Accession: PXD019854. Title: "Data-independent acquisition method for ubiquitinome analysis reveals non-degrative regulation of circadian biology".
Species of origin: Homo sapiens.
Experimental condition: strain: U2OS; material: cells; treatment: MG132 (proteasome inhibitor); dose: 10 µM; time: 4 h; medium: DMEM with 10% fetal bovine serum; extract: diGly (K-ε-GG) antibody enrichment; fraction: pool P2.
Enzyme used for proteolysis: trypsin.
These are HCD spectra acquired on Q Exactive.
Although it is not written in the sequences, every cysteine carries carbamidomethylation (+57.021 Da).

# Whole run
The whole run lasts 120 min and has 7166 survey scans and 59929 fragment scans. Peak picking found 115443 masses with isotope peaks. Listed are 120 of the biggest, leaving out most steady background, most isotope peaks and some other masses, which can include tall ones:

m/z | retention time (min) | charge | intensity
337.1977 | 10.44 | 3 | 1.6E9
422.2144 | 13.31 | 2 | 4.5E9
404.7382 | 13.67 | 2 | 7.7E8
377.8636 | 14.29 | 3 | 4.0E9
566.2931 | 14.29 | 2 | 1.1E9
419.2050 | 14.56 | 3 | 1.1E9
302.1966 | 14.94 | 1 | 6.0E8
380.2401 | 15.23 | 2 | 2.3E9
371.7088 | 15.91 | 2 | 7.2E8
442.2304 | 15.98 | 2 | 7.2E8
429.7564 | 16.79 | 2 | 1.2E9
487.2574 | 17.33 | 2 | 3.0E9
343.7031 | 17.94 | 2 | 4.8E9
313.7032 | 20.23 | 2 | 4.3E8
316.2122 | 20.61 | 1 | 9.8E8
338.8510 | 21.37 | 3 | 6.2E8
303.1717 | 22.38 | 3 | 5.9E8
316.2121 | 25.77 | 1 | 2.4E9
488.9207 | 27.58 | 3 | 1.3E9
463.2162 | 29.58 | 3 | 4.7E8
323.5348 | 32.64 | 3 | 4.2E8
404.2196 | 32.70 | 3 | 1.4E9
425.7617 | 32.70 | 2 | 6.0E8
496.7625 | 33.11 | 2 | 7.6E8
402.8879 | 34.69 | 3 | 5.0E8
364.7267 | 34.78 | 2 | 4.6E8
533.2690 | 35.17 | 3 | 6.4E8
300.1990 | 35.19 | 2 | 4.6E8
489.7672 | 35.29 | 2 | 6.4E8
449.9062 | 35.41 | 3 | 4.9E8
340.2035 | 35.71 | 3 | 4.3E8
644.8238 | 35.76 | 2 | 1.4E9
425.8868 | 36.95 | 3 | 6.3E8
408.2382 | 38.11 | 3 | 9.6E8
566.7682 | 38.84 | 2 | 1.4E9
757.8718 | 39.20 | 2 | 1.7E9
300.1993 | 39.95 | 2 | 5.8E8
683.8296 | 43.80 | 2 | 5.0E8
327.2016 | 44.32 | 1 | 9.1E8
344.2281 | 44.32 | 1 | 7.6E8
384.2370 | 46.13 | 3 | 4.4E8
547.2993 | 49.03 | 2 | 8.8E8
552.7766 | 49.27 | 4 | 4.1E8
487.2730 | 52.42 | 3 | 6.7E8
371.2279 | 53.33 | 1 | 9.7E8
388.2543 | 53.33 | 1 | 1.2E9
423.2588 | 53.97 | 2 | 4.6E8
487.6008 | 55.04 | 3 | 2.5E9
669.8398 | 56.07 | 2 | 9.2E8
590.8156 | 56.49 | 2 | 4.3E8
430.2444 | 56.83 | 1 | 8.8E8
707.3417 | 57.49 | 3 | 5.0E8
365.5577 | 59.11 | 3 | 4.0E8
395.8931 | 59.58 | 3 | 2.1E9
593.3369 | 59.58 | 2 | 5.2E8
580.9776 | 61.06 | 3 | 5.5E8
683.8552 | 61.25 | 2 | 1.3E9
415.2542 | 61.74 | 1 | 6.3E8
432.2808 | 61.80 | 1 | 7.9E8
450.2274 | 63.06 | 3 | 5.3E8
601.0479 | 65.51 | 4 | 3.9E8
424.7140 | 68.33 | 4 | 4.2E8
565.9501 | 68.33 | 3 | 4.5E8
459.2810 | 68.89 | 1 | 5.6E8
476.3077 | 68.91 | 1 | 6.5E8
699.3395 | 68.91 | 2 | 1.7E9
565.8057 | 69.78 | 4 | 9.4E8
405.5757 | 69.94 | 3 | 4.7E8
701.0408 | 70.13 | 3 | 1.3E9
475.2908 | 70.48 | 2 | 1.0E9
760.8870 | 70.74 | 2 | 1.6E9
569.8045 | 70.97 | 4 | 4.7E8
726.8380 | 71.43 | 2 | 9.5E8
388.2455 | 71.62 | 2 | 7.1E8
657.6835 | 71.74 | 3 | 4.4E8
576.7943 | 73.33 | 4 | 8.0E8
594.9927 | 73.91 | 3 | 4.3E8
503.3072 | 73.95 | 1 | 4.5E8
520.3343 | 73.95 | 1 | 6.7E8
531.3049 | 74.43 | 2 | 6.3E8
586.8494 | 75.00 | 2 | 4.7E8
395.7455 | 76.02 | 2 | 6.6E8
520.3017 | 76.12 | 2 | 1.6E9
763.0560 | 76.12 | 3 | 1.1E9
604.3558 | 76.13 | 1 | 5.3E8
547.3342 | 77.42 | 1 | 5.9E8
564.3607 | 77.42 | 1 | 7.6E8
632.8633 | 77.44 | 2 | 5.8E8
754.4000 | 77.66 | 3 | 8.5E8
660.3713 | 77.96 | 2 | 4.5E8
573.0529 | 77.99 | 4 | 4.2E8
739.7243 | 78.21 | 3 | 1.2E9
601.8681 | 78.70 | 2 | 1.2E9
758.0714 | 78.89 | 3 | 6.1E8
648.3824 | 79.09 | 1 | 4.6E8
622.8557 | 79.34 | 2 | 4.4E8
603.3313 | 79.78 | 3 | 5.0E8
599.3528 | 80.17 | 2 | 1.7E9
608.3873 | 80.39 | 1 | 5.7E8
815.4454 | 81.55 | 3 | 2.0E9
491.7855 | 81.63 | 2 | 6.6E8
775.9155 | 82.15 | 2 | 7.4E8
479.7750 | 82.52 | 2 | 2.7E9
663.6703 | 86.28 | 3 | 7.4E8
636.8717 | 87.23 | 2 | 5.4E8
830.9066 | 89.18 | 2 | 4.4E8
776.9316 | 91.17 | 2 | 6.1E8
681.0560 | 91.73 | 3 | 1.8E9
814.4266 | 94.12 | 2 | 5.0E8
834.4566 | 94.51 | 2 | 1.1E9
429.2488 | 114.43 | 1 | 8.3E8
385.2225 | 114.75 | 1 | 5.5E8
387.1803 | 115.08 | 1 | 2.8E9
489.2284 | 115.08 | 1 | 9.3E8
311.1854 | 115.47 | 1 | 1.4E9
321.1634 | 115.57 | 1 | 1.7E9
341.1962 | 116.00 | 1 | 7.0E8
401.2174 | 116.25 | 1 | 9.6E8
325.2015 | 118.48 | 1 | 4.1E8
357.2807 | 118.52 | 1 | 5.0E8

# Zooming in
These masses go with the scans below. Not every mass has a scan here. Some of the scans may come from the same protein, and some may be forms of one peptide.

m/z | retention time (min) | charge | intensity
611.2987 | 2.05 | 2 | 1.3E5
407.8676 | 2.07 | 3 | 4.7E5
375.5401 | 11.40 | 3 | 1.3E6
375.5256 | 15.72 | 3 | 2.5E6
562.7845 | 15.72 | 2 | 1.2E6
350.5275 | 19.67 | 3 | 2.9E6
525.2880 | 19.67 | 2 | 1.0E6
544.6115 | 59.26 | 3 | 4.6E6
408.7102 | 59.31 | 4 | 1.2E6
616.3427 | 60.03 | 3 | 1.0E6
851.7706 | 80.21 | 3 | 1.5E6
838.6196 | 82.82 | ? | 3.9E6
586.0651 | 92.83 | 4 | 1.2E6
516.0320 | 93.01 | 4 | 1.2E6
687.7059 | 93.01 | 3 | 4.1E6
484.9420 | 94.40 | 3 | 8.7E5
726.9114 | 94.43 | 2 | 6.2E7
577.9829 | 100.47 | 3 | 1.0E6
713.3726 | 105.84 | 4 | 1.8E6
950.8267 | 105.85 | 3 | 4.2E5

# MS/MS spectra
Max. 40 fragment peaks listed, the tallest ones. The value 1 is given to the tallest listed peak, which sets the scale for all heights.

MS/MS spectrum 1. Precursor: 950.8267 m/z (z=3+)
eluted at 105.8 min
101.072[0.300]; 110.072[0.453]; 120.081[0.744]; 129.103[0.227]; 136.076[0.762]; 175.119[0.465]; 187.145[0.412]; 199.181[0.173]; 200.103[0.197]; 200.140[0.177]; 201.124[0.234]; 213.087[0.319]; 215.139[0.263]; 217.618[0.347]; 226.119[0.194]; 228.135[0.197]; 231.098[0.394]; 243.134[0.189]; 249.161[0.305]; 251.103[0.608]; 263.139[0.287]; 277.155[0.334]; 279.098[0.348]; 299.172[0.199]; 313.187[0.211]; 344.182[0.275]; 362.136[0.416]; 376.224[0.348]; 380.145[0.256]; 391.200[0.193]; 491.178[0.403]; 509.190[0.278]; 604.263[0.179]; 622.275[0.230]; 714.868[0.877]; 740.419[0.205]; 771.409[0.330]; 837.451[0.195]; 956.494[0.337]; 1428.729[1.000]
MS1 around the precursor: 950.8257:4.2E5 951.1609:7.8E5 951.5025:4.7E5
Suggested sequence: DYTELLAQVYLLPDFLSEHSK[+114.0429]VR
Assignment confidence: 0.90
Source protein: DNA repair protein RAD51 homolog 3 (RAD51C, O43502)
Annotation:
* 1428.729 = y11
* 714.868 = y11^2+
* 136.076 = imm. Y
* 120.081 = imm. F
* 251.103 = a2
* 175.119 = y1
* 110.072 = imm. H
* 362.136 = b3-18
* 491.178 = b4-18
* 231.098 = internal TE
* 279.098 = b2
* 376.224 = internal VYL
* 956.494 = y7
* 277.155 = internal YL
* 771.409 = y12^2+
* 213.087 = internal PD
* 249.161 = internal YL-28
* 101.072 = imm. Q
* 263.139 = internal VY
* 509.190 = b4
* 344.182 = internal TEL
* 215.139 = internal EL-28
* 380.145 = b3
* 201.124 = internal LS
* 622.275 = b5
* 313.187 = internal LAQ
* 740.419 = y5
* 299.172 = internal AQV
* 200.103 = internal AQ
* 228.135 = internal QV
* 391.200 = internal QVY
* 243.134 = internal EL
* 604.263 = b5-18
* 200.140 = internal QV-28

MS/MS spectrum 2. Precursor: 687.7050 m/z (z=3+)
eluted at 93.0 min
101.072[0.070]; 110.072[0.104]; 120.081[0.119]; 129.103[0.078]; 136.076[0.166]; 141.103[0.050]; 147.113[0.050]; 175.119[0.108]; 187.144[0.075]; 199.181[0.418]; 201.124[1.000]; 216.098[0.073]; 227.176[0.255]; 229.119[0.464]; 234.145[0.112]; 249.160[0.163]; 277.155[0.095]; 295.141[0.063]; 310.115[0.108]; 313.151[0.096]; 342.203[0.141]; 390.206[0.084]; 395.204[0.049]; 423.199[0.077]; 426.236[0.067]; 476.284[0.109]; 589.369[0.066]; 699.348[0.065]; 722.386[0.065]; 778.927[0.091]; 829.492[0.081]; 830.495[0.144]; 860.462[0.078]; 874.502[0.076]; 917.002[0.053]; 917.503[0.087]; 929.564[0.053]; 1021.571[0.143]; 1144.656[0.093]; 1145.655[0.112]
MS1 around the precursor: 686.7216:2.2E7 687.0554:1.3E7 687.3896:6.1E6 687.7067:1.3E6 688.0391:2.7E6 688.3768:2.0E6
Suggested sequence: DILYIGDHIFGDILK[+114.0429]SK
Assignment confidence: 0.99
Source protein: Cytosolic purine 5'-nucleotidase (NT5C2, P49902) (or a close relative)
Annotation:
* 201.124 = a2
* 229.119 = b2
* 199.181 = internal IL-28
* 227.176 = internal IL
* 136.076 = imm. Y
* 249.160 = internal LY-28
* 1021.571 = y8
* 342.203 = b3
* 120.081 = imm. F
* 234.145 = y2
* 476.284 = y3
* 310.115 = internal GDH
* 110.072 = imm. H
* 277.155 = internal LY
* 778.927 = y13^2+
* 917.503 = y15^2+ 13C
* 129.103 = y1-18
* 860.462 = y14^2+
* 423.199 = internal IGDH
* 874.502 = y7
* 589.369 = y4
* 722.386 = y12^2+
* 917.002 = y15^2+
* 147.113 = y1

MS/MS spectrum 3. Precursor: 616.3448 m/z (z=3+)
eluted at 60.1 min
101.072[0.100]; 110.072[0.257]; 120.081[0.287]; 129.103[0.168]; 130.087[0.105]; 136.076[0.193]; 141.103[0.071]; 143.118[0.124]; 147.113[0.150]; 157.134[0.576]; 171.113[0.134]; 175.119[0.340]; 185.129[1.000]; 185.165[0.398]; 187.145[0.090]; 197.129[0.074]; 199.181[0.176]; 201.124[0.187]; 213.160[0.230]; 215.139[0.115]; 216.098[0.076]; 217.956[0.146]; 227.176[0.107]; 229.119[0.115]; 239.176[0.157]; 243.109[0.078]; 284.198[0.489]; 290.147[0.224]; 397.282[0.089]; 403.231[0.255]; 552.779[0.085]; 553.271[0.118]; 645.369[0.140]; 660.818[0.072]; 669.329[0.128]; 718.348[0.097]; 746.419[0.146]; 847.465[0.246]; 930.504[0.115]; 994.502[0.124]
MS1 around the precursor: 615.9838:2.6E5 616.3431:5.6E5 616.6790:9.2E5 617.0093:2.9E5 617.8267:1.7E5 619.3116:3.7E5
Suggested sequence: LAVILTNQM[+15.9949]TTK[+114.0429]IDR
Assignment confidence: 0.90
Source protein: DNA repair protein RAD51 homolog 3 (RAD51C, O43502)
Annotation:
* 185.129 = b2
* 157.134 = a2
* 284.198 = b3
* 185.165 = internal VI-28
* 175.119 = y1
* 403.231 = y3
* 847.465 = y6
* 213.160 = internal VI
* 290.147 = y2
* 201.124 = internal ID-28
* 199.181 = internal IL-28
* 746.419 = y5
* 645.369 = y4
* 171.113 = internal AV
* 669.329 = y10^2+
* 143.118 = internal AV-28
* 994.502 = y7
* 553.271 = y8-17^2+
* 229.119 = internal ID
* 930.504 = y7-64
* 215.139 = internal LT
* 227.176 = internal IL
* 101.072 = imm. Q
* 187.145 = internal LT-28
* 397.282 = b4
* 552.779 = y8-18^2+
* 243.109 = internal NQ
* 216.098 = internal TN
* 197.129 = internal LT-18
* 660.818 = y10-17^2+

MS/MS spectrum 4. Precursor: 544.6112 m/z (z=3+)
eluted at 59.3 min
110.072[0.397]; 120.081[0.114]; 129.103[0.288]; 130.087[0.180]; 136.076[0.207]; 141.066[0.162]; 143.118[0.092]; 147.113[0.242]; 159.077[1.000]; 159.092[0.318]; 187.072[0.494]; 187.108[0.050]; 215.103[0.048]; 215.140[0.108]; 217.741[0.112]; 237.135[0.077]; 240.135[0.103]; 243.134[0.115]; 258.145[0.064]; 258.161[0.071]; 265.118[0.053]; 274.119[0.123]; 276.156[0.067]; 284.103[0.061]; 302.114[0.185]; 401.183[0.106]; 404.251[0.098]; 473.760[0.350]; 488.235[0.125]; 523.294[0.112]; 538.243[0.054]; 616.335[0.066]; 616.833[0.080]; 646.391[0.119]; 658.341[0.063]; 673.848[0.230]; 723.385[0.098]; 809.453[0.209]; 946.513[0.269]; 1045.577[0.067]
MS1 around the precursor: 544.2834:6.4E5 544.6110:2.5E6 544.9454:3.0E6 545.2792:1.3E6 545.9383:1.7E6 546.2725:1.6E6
Suggested sequence: DAVDWVHYK[+114.0429]GSLK
Assignment confidence: 0.99
Source protein: Cytosolic purine 5'-nucleotidase (NT5C2, P49902)
Annotation:
* 159.077 = a2
* 187.072 = b2
* 110.072 = imm. H
* 473.760 = y7^2+
* 159.092 = imm. W
* 129.103 = y1-18
* 946.513 = y7
* 147.113 = y1
* 673.848 = y10^2+
* 809.453 = y6
* 136.076 = imm. Y
* 302.114 = internal DW
* 130.087 = y1-17
* 274.119 = internal DW-28
* 646.391 = y5
* 523.294 = y8^2+
* 401.183 = internal VDW
* 404.251 = y4
* 723.385 = y11^2+
* 616.833 = y9^2+ 13C
* 237.135 = internal VH
* 1045.577 = y8
* 616.335 = y9^2+
* 258.145 = a3
* 538.243 = internal DWVH
* 187.108 = internal VD-28
* 215.103 = internal VD

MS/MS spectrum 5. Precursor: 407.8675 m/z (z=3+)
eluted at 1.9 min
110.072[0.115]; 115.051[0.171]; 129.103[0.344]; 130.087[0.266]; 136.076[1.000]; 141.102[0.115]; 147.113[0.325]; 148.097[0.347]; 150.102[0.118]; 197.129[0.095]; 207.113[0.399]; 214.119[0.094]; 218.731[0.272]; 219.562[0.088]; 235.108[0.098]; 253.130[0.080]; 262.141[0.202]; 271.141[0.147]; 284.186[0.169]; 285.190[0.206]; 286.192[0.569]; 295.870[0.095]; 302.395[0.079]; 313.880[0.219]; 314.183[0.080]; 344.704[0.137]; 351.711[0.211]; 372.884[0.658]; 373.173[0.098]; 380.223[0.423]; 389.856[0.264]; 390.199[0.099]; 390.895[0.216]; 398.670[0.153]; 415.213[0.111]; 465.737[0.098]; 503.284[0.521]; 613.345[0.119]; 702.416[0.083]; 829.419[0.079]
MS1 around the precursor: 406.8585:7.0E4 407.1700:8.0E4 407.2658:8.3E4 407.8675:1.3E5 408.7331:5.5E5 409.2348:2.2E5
Suggested sequence: YAGTSESHK[+114.0429]K
Assignment confidence: 0.99
Source protein: DNA repair protein RAD51 homolog 3 (RAD51C, O43502)
Annotation:
* 136.076 = imm. Y
* 207.113 = a2
* 129.103 = y1-18
* 147.113 = y1
* 130.087 = y1-17
* 613.345 = y4
* 110.072 = imm. H
* 415.213 = y6^2+
* 465.737 = y7^2+
* 235.108 = b2
* 829.419 = y6

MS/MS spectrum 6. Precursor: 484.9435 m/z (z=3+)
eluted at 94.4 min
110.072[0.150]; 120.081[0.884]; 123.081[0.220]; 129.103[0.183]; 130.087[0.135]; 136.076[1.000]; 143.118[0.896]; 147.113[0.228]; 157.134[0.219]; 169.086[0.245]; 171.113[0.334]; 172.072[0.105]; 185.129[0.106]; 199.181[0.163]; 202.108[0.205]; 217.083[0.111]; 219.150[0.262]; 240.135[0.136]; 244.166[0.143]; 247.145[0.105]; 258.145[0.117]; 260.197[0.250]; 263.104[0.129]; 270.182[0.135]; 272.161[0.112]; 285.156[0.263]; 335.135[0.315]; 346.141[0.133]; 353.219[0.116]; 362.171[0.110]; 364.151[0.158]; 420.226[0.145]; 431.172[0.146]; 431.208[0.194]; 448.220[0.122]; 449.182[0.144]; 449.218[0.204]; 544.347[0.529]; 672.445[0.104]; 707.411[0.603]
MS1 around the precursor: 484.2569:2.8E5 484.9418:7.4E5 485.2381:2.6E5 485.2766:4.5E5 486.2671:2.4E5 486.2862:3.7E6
Suggested sequence: GLVFDTLYGNLLK
Assignment confidence: 0.99
Source protein: Cytosolic purine 5'-nucleotidase (NT5C2, P49902)
Annotation:
* 136.076 = imm. Y
* 143.118 = a2
* 120.081 = imm. F
* 707.411 = y6
* 544.347 = y5
* 171.113 = b2
* 335.135 = internal YGN
* 285.156 = internal GNL
* 219.150 = internal VF-28
* 260.197 = y2
* 147.113 = y1
* 129.103 = y1-18
* 364.151 = internal FDT
* 244.166 = y4^2+
* 270.182 = b3
* 130.087 = y1-17
* 346.141 = internal FDT-18
* 263.104 = internal FD
* 448.220 = internal LYGN
* 217.083 = internal DT
* 362.171 = internal VFD
* 247.145 = internal VF
* 172.072 = internal GN

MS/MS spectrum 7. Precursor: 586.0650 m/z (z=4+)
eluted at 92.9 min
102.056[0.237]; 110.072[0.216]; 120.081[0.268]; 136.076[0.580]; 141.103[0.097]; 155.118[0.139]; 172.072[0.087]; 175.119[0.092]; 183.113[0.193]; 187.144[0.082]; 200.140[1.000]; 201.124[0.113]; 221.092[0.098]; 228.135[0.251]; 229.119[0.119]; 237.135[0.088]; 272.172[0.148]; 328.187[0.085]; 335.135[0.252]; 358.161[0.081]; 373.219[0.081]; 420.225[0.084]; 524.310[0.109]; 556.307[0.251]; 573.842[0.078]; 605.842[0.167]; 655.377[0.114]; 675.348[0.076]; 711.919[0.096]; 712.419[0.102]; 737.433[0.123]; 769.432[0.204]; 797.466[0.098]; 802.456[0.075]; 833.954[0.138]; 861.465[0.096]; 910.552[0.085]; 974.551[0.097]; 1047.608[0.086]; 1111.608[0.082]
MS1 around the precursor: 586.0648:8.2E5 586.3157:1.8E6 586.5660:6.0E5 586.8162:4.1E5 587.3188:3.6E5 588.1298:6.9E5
Suggested sequence: NIYGNIEDLVVHIK[+114.0429]M[+15.9949]VTPR
Assignment confidence: 0.99
Source protein: Alkyldihydroxyacetonephosphate synthase, peroxisomal (AGPS, O00116)
Annotation:
* 200.140 = a2
* 136.076 = imm. Y
* 335.135 = internal YGN
* 228.135 = b2
* 556.307 = y8^2+
* 102.056 = imm. E
* 110.072 = imm. H
* 769.432 = y12^2+
* 183.113 = internal VT-18
* 605.842 = y9^2+
* 272.172 = y2
* 833.954 = y13^2+
* 737.433 = y12-64^2+
* 229.119 = internal DL
* 655.377 = y10^2+
* 201.124 = internal VT
* 524.310 = y8-64^2+
* 712.419 = y11^2+ 13C
* 797.466 = y6-64
* 221.092 = internal YG
* 974.551 = y7
* 711.919 = y11^2+
* 861.465 = y6
* 175.119 = y1
* 237.135 = internal VH
* 172.072 = internal GN
* 1047.608 = y8-64
* 328.187 = internal DLV
* 910.552 = y7-64
* 1111.608 = y8
* 373.219 = y3
* 358.161 = internal IED
* 573.842 = y9-64^2+
* 675.348 = b6

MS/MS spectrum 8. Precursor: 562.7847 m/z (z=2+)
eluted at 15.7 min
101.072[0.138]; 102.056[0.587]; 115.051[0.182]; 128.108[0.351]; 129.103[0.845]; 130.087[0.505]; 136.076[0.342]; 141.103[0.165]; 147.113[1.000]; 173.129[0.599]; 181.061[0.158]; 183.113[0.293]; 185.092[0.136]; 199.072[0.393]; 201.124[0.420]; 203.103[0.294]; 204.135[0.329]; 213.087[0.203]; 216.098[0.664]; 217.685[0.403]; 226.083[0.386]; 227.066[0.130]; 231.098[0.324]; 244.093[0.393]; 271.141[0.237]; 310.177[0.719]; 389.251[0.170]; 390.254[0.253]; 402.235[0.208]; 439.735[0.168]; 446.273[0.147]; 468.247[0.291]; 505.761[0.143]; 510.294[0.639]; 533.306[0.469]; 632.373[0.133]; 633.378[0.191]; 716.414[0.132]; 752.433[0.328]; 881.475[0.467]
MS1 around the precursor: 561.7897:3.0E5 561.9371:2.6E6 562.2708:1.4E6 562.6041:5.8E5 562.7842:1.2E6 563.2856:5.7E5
Suggested sequence: NEEK[+114.0429]SLYK
Assignment confidence: 0.99
Source protein: DNA repair and recombination protein RAD54B (RAD54B, Q9Y620)
Annotation:
* 147.113 = y1
* 129.103 = y1-18
* 310.177 = y2
* 216.098 = a2
* 510.294 = y4
* 173.129 = internal SL-28
* 102.056 = imm. E
* 130.087 = y1-17
* 881.475 = y6
* 201.124 = internal SL
* 244.093 = b2
* 226.083 = b2-18
* 136.076 = imm. Y
* 752.433 = y5
* 183.113 = internal SL-18
* 505.761 = y7^2+
* 227.066 = b2-17

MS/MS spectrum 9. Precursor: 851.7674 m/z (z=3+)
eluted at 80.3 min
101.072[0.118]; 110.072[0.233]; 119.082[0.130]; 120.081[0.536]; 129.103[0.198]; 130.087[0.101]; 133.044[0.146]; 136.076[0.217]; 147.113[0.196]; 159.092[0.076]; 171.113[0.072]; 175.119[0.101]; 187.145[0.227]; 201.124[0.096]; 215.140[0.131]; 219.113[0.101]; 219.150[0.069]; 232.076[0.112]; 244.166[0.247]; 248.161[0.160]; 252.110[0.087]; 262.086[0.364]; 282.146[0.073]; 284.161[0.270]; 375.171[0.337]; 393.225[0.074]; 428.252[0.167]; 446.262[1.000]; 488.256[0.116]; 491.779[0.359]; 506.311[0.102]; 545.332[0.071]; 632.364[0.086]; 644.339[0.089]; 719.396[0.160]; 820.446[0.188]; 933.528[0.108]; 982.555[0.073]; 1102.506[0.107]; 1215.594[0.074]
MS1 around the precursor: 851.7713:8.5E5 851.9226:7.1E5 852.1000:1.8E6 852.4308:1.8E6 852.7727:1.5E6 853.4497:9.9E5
Suggested sequence: AGSSK[+114.0429]VIEDVAFACALTSSVPTTK
Assignment confidence: 0.90
Source protein: Helicase-like transcription factor (HLTF, Q14527)
Annotation:
* 446.262 = y4
* 120.081 = imm. F
* 284.161 = internal SVP
* 187.145 = internal LT-28
* 129.103 = y1-18
* 147.113 = y1
* 820.446 = y8
* 428.252 = y4-18
* 719.396 = y7
* 248.161 = y2
* 133.044 = imm. C(cam)
* 215.140 = internal LT
* 101.072 = a2
* 232.076 = internal AC
* 933.528 = y9
* 219.113 = internal AF
* 130.087 = y1-17
* 644.339 = b6
* 632.364 = y6
* 171.113 = internal VA
* 545.332 = y5

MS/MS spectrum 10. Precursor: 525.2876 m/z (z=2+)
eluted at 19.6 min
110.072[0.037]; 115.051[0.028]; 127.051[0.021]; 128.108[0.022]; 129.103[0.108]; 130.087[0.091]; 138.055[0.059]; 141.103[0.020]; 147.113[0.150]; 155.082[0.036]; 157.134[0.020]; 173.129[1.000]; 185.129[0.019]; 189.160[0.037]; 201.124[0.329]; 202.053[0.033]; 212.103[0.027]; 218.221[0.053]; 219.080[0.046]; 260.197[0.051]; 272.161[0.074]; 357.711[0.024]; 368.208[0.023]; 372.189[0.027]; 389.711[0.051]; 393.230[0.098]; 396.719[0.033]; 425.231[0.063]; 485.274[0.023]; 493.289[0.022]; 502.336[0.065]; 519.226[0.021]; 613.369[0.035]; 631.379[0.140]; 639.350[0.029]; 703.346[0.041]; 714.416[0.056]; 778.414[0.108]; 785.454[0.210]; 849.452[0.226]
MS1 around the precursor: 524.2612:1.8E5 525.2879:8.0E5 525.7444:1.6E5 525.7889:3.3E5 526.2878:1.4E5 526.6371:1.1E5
Suggested sequence: SLAM[+15.9949]EK[+114.0429]IK
Assignment confidence: 0.99
Source protein: Cytosolic purine 5'-nucleotidase (NT5C2, P49902)
Annotation:
* 173.129 = a2
* 201.124 = b2
* 849.452 = y6
* 785.454 = y6-64
* 147.113 = y1
* 631.379 = y4
* 129.103 = y1-18
* 778.414 = y5
* 393.230 = y6-64^2+
* 130.087 = y1-17
* 272.161 = b3
* 502.336 = y3
* 425.231 = y6^2+
* 714.416 = y5-64
* 260.197 = y2
* 389.711 = y5^2+
* 219.080 = internal AM[+15.9949]
* 613.369 = y4-18
* 372.189 = internal EK[+114.0429]
* 357.711 = y5-64^2+
* 485.274 = internal EK[+114.0429]I
* 493.289 = precursor-64^2+
* 519.226 = internal M[+15.9949]EK[+114.0429]
* 157.134 = internal LA-28
* 185.129 = internal LA

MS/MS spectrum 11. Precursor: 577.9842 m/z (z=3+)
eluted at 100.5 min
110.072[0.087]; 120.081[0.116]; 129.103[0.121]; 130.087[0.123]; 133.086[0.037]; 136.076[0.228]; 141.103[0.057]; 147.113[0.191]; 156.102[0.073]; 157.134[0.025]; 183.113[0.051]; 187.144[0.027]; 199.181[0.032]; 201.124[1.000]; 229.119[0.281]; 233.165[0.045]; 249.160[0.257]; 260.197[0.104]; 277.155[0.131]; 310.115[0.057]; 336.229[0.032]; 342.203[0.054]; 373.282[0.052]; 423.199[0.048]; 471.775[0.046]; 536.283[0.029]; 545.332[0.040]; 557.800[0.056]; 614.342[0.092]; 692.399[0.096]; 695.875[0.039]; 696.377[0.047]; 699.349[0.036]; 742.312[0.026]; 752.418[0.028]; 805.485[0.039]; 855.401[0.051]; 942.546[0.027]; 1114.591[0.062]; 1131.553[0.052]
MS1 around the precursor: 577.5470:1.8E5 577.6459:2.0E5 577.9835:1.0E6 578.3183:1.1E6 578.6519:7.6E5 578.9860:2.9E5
Compared with scan 2, this peptide measures about 329.16 Da lighter. The peaks in common include that scan's b2, b3 and y1. Moved by the same mass, divided by the ion's charge: scan 2's y7 to 545.332 (y5 here), y8 to 692.399 (y6 here), y12^2+ to 557.800 (y10^2+ here), y13^2+ to 614.342 (y11^2+ here), y14^2+ to 695.875 (y12^2+ here).
Suggested sequence: DILYIGDHIFGDILK
Assignment confidence: 0.99
Source protein: Cytosolic purine 5'-nucleotidase (NT5C2, P49902) (or a close relative)
Annotation:
* 201.124 = a2
* 229.119 = b2
* 249.160 = internal LY-28
* 136.076 = imm. Y
* 147.113 = y1
* 277.155 = internal LY
* 130.087 = y1-17
* 129.103 = y1-18
* 120.081 = imm. F
* 260.197 = y2
* 692.399 = y6
* 614.342 = y11^2+
* 110.072 = imm. H
* 1114.591 = y10
* 310.115 = internal GDH
* 557.800 = y10^2+
* 342.203 = b3
* 373.282 = y3
* 423.199 = internal IGDH
* 696.377 = y12^2+ 13C
* 471.775 = y8^2+
* 545.332 = y5
* 695.875 = y12^2+
* 805.485 = y7
* 752.418 = y13^2+
* 942.546 = y8
* 187.144 = y3^2+

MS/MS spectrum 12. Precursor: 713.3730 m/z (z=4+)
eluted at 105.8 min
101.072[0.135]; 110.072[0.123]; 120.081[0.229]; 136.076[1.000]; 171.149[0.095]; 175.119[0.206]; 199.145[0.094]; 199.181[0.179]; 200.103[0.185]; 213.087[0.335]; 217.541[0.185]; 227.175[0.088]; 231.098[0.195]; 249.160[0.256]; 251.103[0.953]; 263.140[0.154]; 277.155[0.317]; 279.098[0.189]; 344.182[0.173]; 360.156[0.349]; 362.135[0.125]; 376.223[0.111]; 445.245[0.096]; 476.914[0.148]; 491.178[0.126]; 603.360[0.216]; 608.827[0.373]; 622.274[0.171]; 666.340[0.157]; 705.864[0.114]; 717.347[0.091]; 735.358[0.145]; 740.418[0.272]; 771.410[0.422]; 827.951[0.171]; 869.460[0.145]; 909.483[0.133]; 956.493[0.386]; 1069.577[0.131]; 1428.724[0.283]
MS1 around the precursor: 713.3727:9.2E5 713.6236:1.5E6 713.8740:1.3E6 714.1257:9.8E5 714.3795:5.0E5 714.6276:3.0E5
Same neutral mass as scan 1, in a different charge state and at about the same time. The peaks in common include scan 1's b2, b5, y1, y5, y7, y11 and y12^2+.
Suggested sequence: DYTELLAQVYLLPDFLSEHSK[+114.0429]VR
Assignment confidence: 0.99
Source protein: DNA repair protein RAD51 homolog 3 (RAD51C, O43502)
Annotation:
* 136.076 = imm. Y
* 251.103 = a2
* 771.410 = y12^2+
* 956.493 = y7
* 608.827 = y9^2+
* 360.156 = internal PDF
* 213.087 = internal PD
* 277.155 = internal YL
* 1428.724 = y11
* 740.418 = y5
* 249.160 = internal YL-28
* 120.081 = imm. F
* 603.360 = y4
* 175.119 = y1
* 231.098 = internal TE
* 279.098 = b2
* 200.103 = internal AQ
* 199.181 = internal LL-28
* 344.182 = internal TEL
* 622.274 = b5
* 827.951 = y13^2+
* 666.340 = y10^2+
* 263.140 = internal VY
* 476.914 = y11^3+
* 735.358 = b6
* 869.460 = y6
* 101.072 = imm. Q
* 909.483 = y14^2+
* 1069.577 = y8
* 491.178 = b4-18
* 362.135 = b3-18
* 110.072 = imm. H
* 705.864 = y11-18^2+
* 376.223 = internal VYL
* 717.347 = b6-18
* 227.175 = internal LL

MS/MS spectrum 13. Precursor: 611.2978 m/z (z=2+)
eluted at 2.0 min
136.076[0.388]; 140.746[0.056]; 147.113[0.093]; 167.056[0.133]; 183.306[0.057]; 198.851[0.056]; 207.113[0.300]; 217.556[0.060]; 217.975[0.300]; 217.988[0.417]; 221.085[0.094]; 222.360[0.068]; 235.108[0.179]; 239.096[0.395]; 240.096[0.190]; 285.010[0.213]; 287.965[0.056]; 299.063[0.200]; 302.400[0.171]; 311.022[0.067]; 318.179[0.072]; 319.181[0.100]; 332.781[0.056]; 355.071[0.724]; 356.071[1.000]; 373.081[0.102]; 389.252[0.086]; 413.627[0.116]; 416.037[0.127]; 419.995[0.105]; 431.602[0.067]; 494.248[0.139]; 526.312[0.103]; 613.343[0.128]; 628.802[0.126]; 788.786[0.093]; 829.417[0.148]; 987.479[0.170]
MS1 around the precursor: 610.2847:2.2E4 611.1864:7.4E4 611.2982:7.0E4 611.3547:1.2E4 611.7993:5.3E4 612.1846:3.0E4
Same neutral mass as scan 5, at another charge and at about the same time. The peaks in common include that scan's b2, y1, y4 and y6.
Suggested sequence: YAGTSESHK[+114.0429]K
Assignment confidence: 0.98
Source protein: DNA repair protein RAD51 homolog 3 (RAD51C, O43502)
Annotation:
* 136.076 = imm. Y
* 207.113 = a2
* 235.108 = b2
* 987.479 = y8
* 829.417 = y6
* 494.248 = y8^2+
* 613.343 = y4
* 526.312 = y3
* 147.113 = y1
* 389.252 = y2

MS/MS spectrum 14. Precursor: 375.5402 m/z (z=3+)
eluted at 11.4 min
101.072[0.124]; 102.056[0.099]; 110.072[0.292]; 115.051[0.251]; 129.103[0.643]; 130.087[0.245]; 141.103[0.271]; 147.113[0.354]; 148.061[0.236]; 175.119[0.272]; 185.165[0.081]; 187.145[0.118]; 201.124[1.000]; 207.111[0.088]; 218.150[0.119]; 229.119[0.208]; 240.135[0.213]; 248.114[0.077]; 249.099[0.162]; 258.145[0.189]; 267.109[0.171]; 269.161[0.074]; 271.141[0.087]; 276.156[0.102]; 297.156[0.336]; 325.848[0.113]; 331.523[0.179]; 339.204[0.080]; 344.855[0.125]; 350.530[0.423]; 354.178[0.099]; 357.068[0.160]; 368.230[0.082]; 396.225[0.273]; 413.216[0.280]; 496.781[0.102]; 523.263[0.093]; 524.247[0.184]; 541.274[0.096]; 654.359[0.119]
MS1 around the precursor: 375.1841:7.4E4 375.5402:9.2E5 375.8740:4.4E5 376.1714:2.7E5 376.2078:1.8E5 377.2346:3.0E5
Suggested sequence: EK[+114.0429]VLQHEK
Assignment confidence: 0.99
Source protein: Alkyldihydroxyacetonephosphate synthase, peroxisomal (AGPS, O00116)
Annotation:
* 129.103 = y1-18
* 147.113 = y1
* 110.072 = imm. H
* 413.216 = y3
* 130.087 = y1-17
* 258.145 = y2-18
* 524.247 = y4-17
* 101.072 = imm. Q
* 654.359 = y5
* 276.156 = y2
* 102.056 = a1
* 354.178 = b2-18
* 541.274 = y4
* 523.263 = y4-18
* 207.111 = y3^2+
* 271.141 = y4^2+

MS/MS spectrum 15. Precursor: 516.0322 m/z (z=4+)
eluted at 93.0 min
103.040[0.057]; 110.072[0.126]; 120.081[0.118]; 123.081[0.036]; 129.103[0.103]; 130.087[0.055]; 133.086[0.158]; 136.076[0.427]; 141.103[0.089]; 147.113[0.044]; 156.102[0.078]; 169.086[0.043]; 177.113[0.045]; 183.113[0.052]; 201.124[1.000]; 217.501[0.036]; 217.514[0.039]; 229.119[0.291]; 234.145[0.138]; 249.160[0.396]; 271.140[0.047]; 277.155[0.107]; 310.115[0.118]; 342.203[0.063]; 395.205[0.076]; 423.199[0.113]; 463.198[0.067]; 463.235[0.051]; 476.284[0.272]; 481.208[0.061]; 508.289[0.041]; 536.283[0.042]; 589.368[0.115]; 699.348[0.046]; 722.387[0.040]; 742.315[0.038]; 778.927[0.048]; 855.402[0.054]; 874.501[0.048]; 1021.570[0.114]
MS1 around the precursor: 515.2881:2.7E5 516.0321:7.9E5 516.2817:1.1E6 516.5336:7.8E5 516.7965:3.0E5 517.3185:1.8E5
The same neutral mass as scan 2, in a different charge state and at about the same time. The peaks in common include scan 2's y1, y2, y3, y4, y7, y8, y12^2+ and y13^2+.
Suggested sequence: DILYIGDHIFGDILK[+114.0429]SK
Assignment confidence: 0.99
Source protein: Cytosolic purine 5'-nucleotidase (NT5C2, P49902) (or a close relative)
Annotation:
* 201.124 = a2
* 136.076 = imm. Y
* 249.160 = internal LY-28
* 229.119 = b2
* 476.284 = y3
* 234.145 = y2
* 110.072 = imm. H
* 120.081 = imm. F
* 310.115 = internal GDH
* 589.368 = y4
* 1021.570 = y8
* 423.199 = internal IGDH
* 277.155 = internal LY
* 129.103 = y1-18
* 342.203 = b3
* 130.087 = y1-17
* 778.927 = y13^2+
* 874.501 = y7
* 147.113 = y1
* 722.387 = y12^2+

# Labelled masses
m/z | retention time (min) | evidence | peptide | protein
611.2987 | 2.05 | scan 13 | YAGTSESHK[+114.0429]K | RAD51C
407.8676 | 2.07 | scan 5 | YAGTSESHK[+114.0429]K | RAD51C
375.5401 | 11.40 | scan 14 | EK[+114.0429]VLQHEK | AGPS
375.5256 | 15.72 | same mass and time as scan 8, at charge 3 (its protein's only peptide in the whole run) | NEEK[+114.0429]SLYK | RAD54B (rests on one peptide)
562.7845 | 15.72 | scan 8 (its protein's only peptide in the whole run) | NEEK[+114.0429]SLYK | RAD54B (rests on one peptide)
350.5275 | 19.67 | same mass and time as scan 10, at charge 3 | SLAM[+15.9949]EK[+114.0429]IK | NT5C2
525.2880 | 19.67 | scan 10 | SLAM[+15.9949]EK[+114.0429]IK | NT5C2
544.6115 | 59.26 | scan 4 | DAVDWVHYK[+114.0429]GSLK | NT5C2
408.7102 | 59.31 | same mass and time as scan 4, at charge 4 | DAVDWVHYK[+114.0429]GSLK | NT5C2
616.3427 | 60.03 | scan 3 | LAVILTNQM[+15.9949]TTK[+114.0429]IDR | RAD51C
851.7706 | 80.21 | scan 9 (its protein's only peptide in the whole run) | AGSSK[+114.0429]VIEDVAFACALTSSVPTTK | HLTF (rests on one peptide)
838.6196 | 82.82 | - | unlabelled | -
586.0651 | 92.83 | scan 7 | NIYGNIEDLVVHIK[+114.0429]M[+15.9949]VTPR | AGPS
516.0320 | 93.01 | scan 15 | DILYIGDHIFGDILK[+114.0429]SK | NT5C2 (or a close relative)
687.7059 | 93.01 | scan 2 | DILYIGDHIFGDILK[+114.0429]SK | NT5C2 (or a close relative)
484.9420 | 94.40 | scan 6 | GLVFDTLYGNLLK | NT5C2
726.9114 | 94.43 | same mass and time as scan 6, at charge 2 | GLVFDTLYGNLLK | NT5C2
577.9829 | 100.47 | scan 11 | DILYIGDHIFGDILK | NT5C2 (or a close relative)
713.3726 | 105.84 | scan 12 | DYTELLAQVYLLPDFLSEHSK[+114.0429]VR | RAD51C
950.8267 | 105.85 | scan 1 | DYTELLAQVYLLPDFLSEHSK[+114.0429]VR | RAD51C

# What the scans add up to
- Scans 1, 3, 5, 12 and 13: 3 peptides of DNA repair protein RAD51 homolog 3 (RAD51C, O43502). These scans cover residues 75-84, 215-237 and 278-292 of its 376 residues.
- Scans 2, 4, 6, 10, 11 and 15: 5 peptides of Cytosolic purine 5'-nucleotidase (NT5C2, P49902). These scans cover residues 40-47, 99-111, 203-215 and 345-361 of its 561 residues. 2 of the peptides could also come from a close relative.
- Scans 7 and 14: 2 peptides of Alkyldihydroxyacetonephosphate synthase, peroxisomal (AGPS, O00116). These scans cover residues 324-342 and 475-482 of its 658 residues.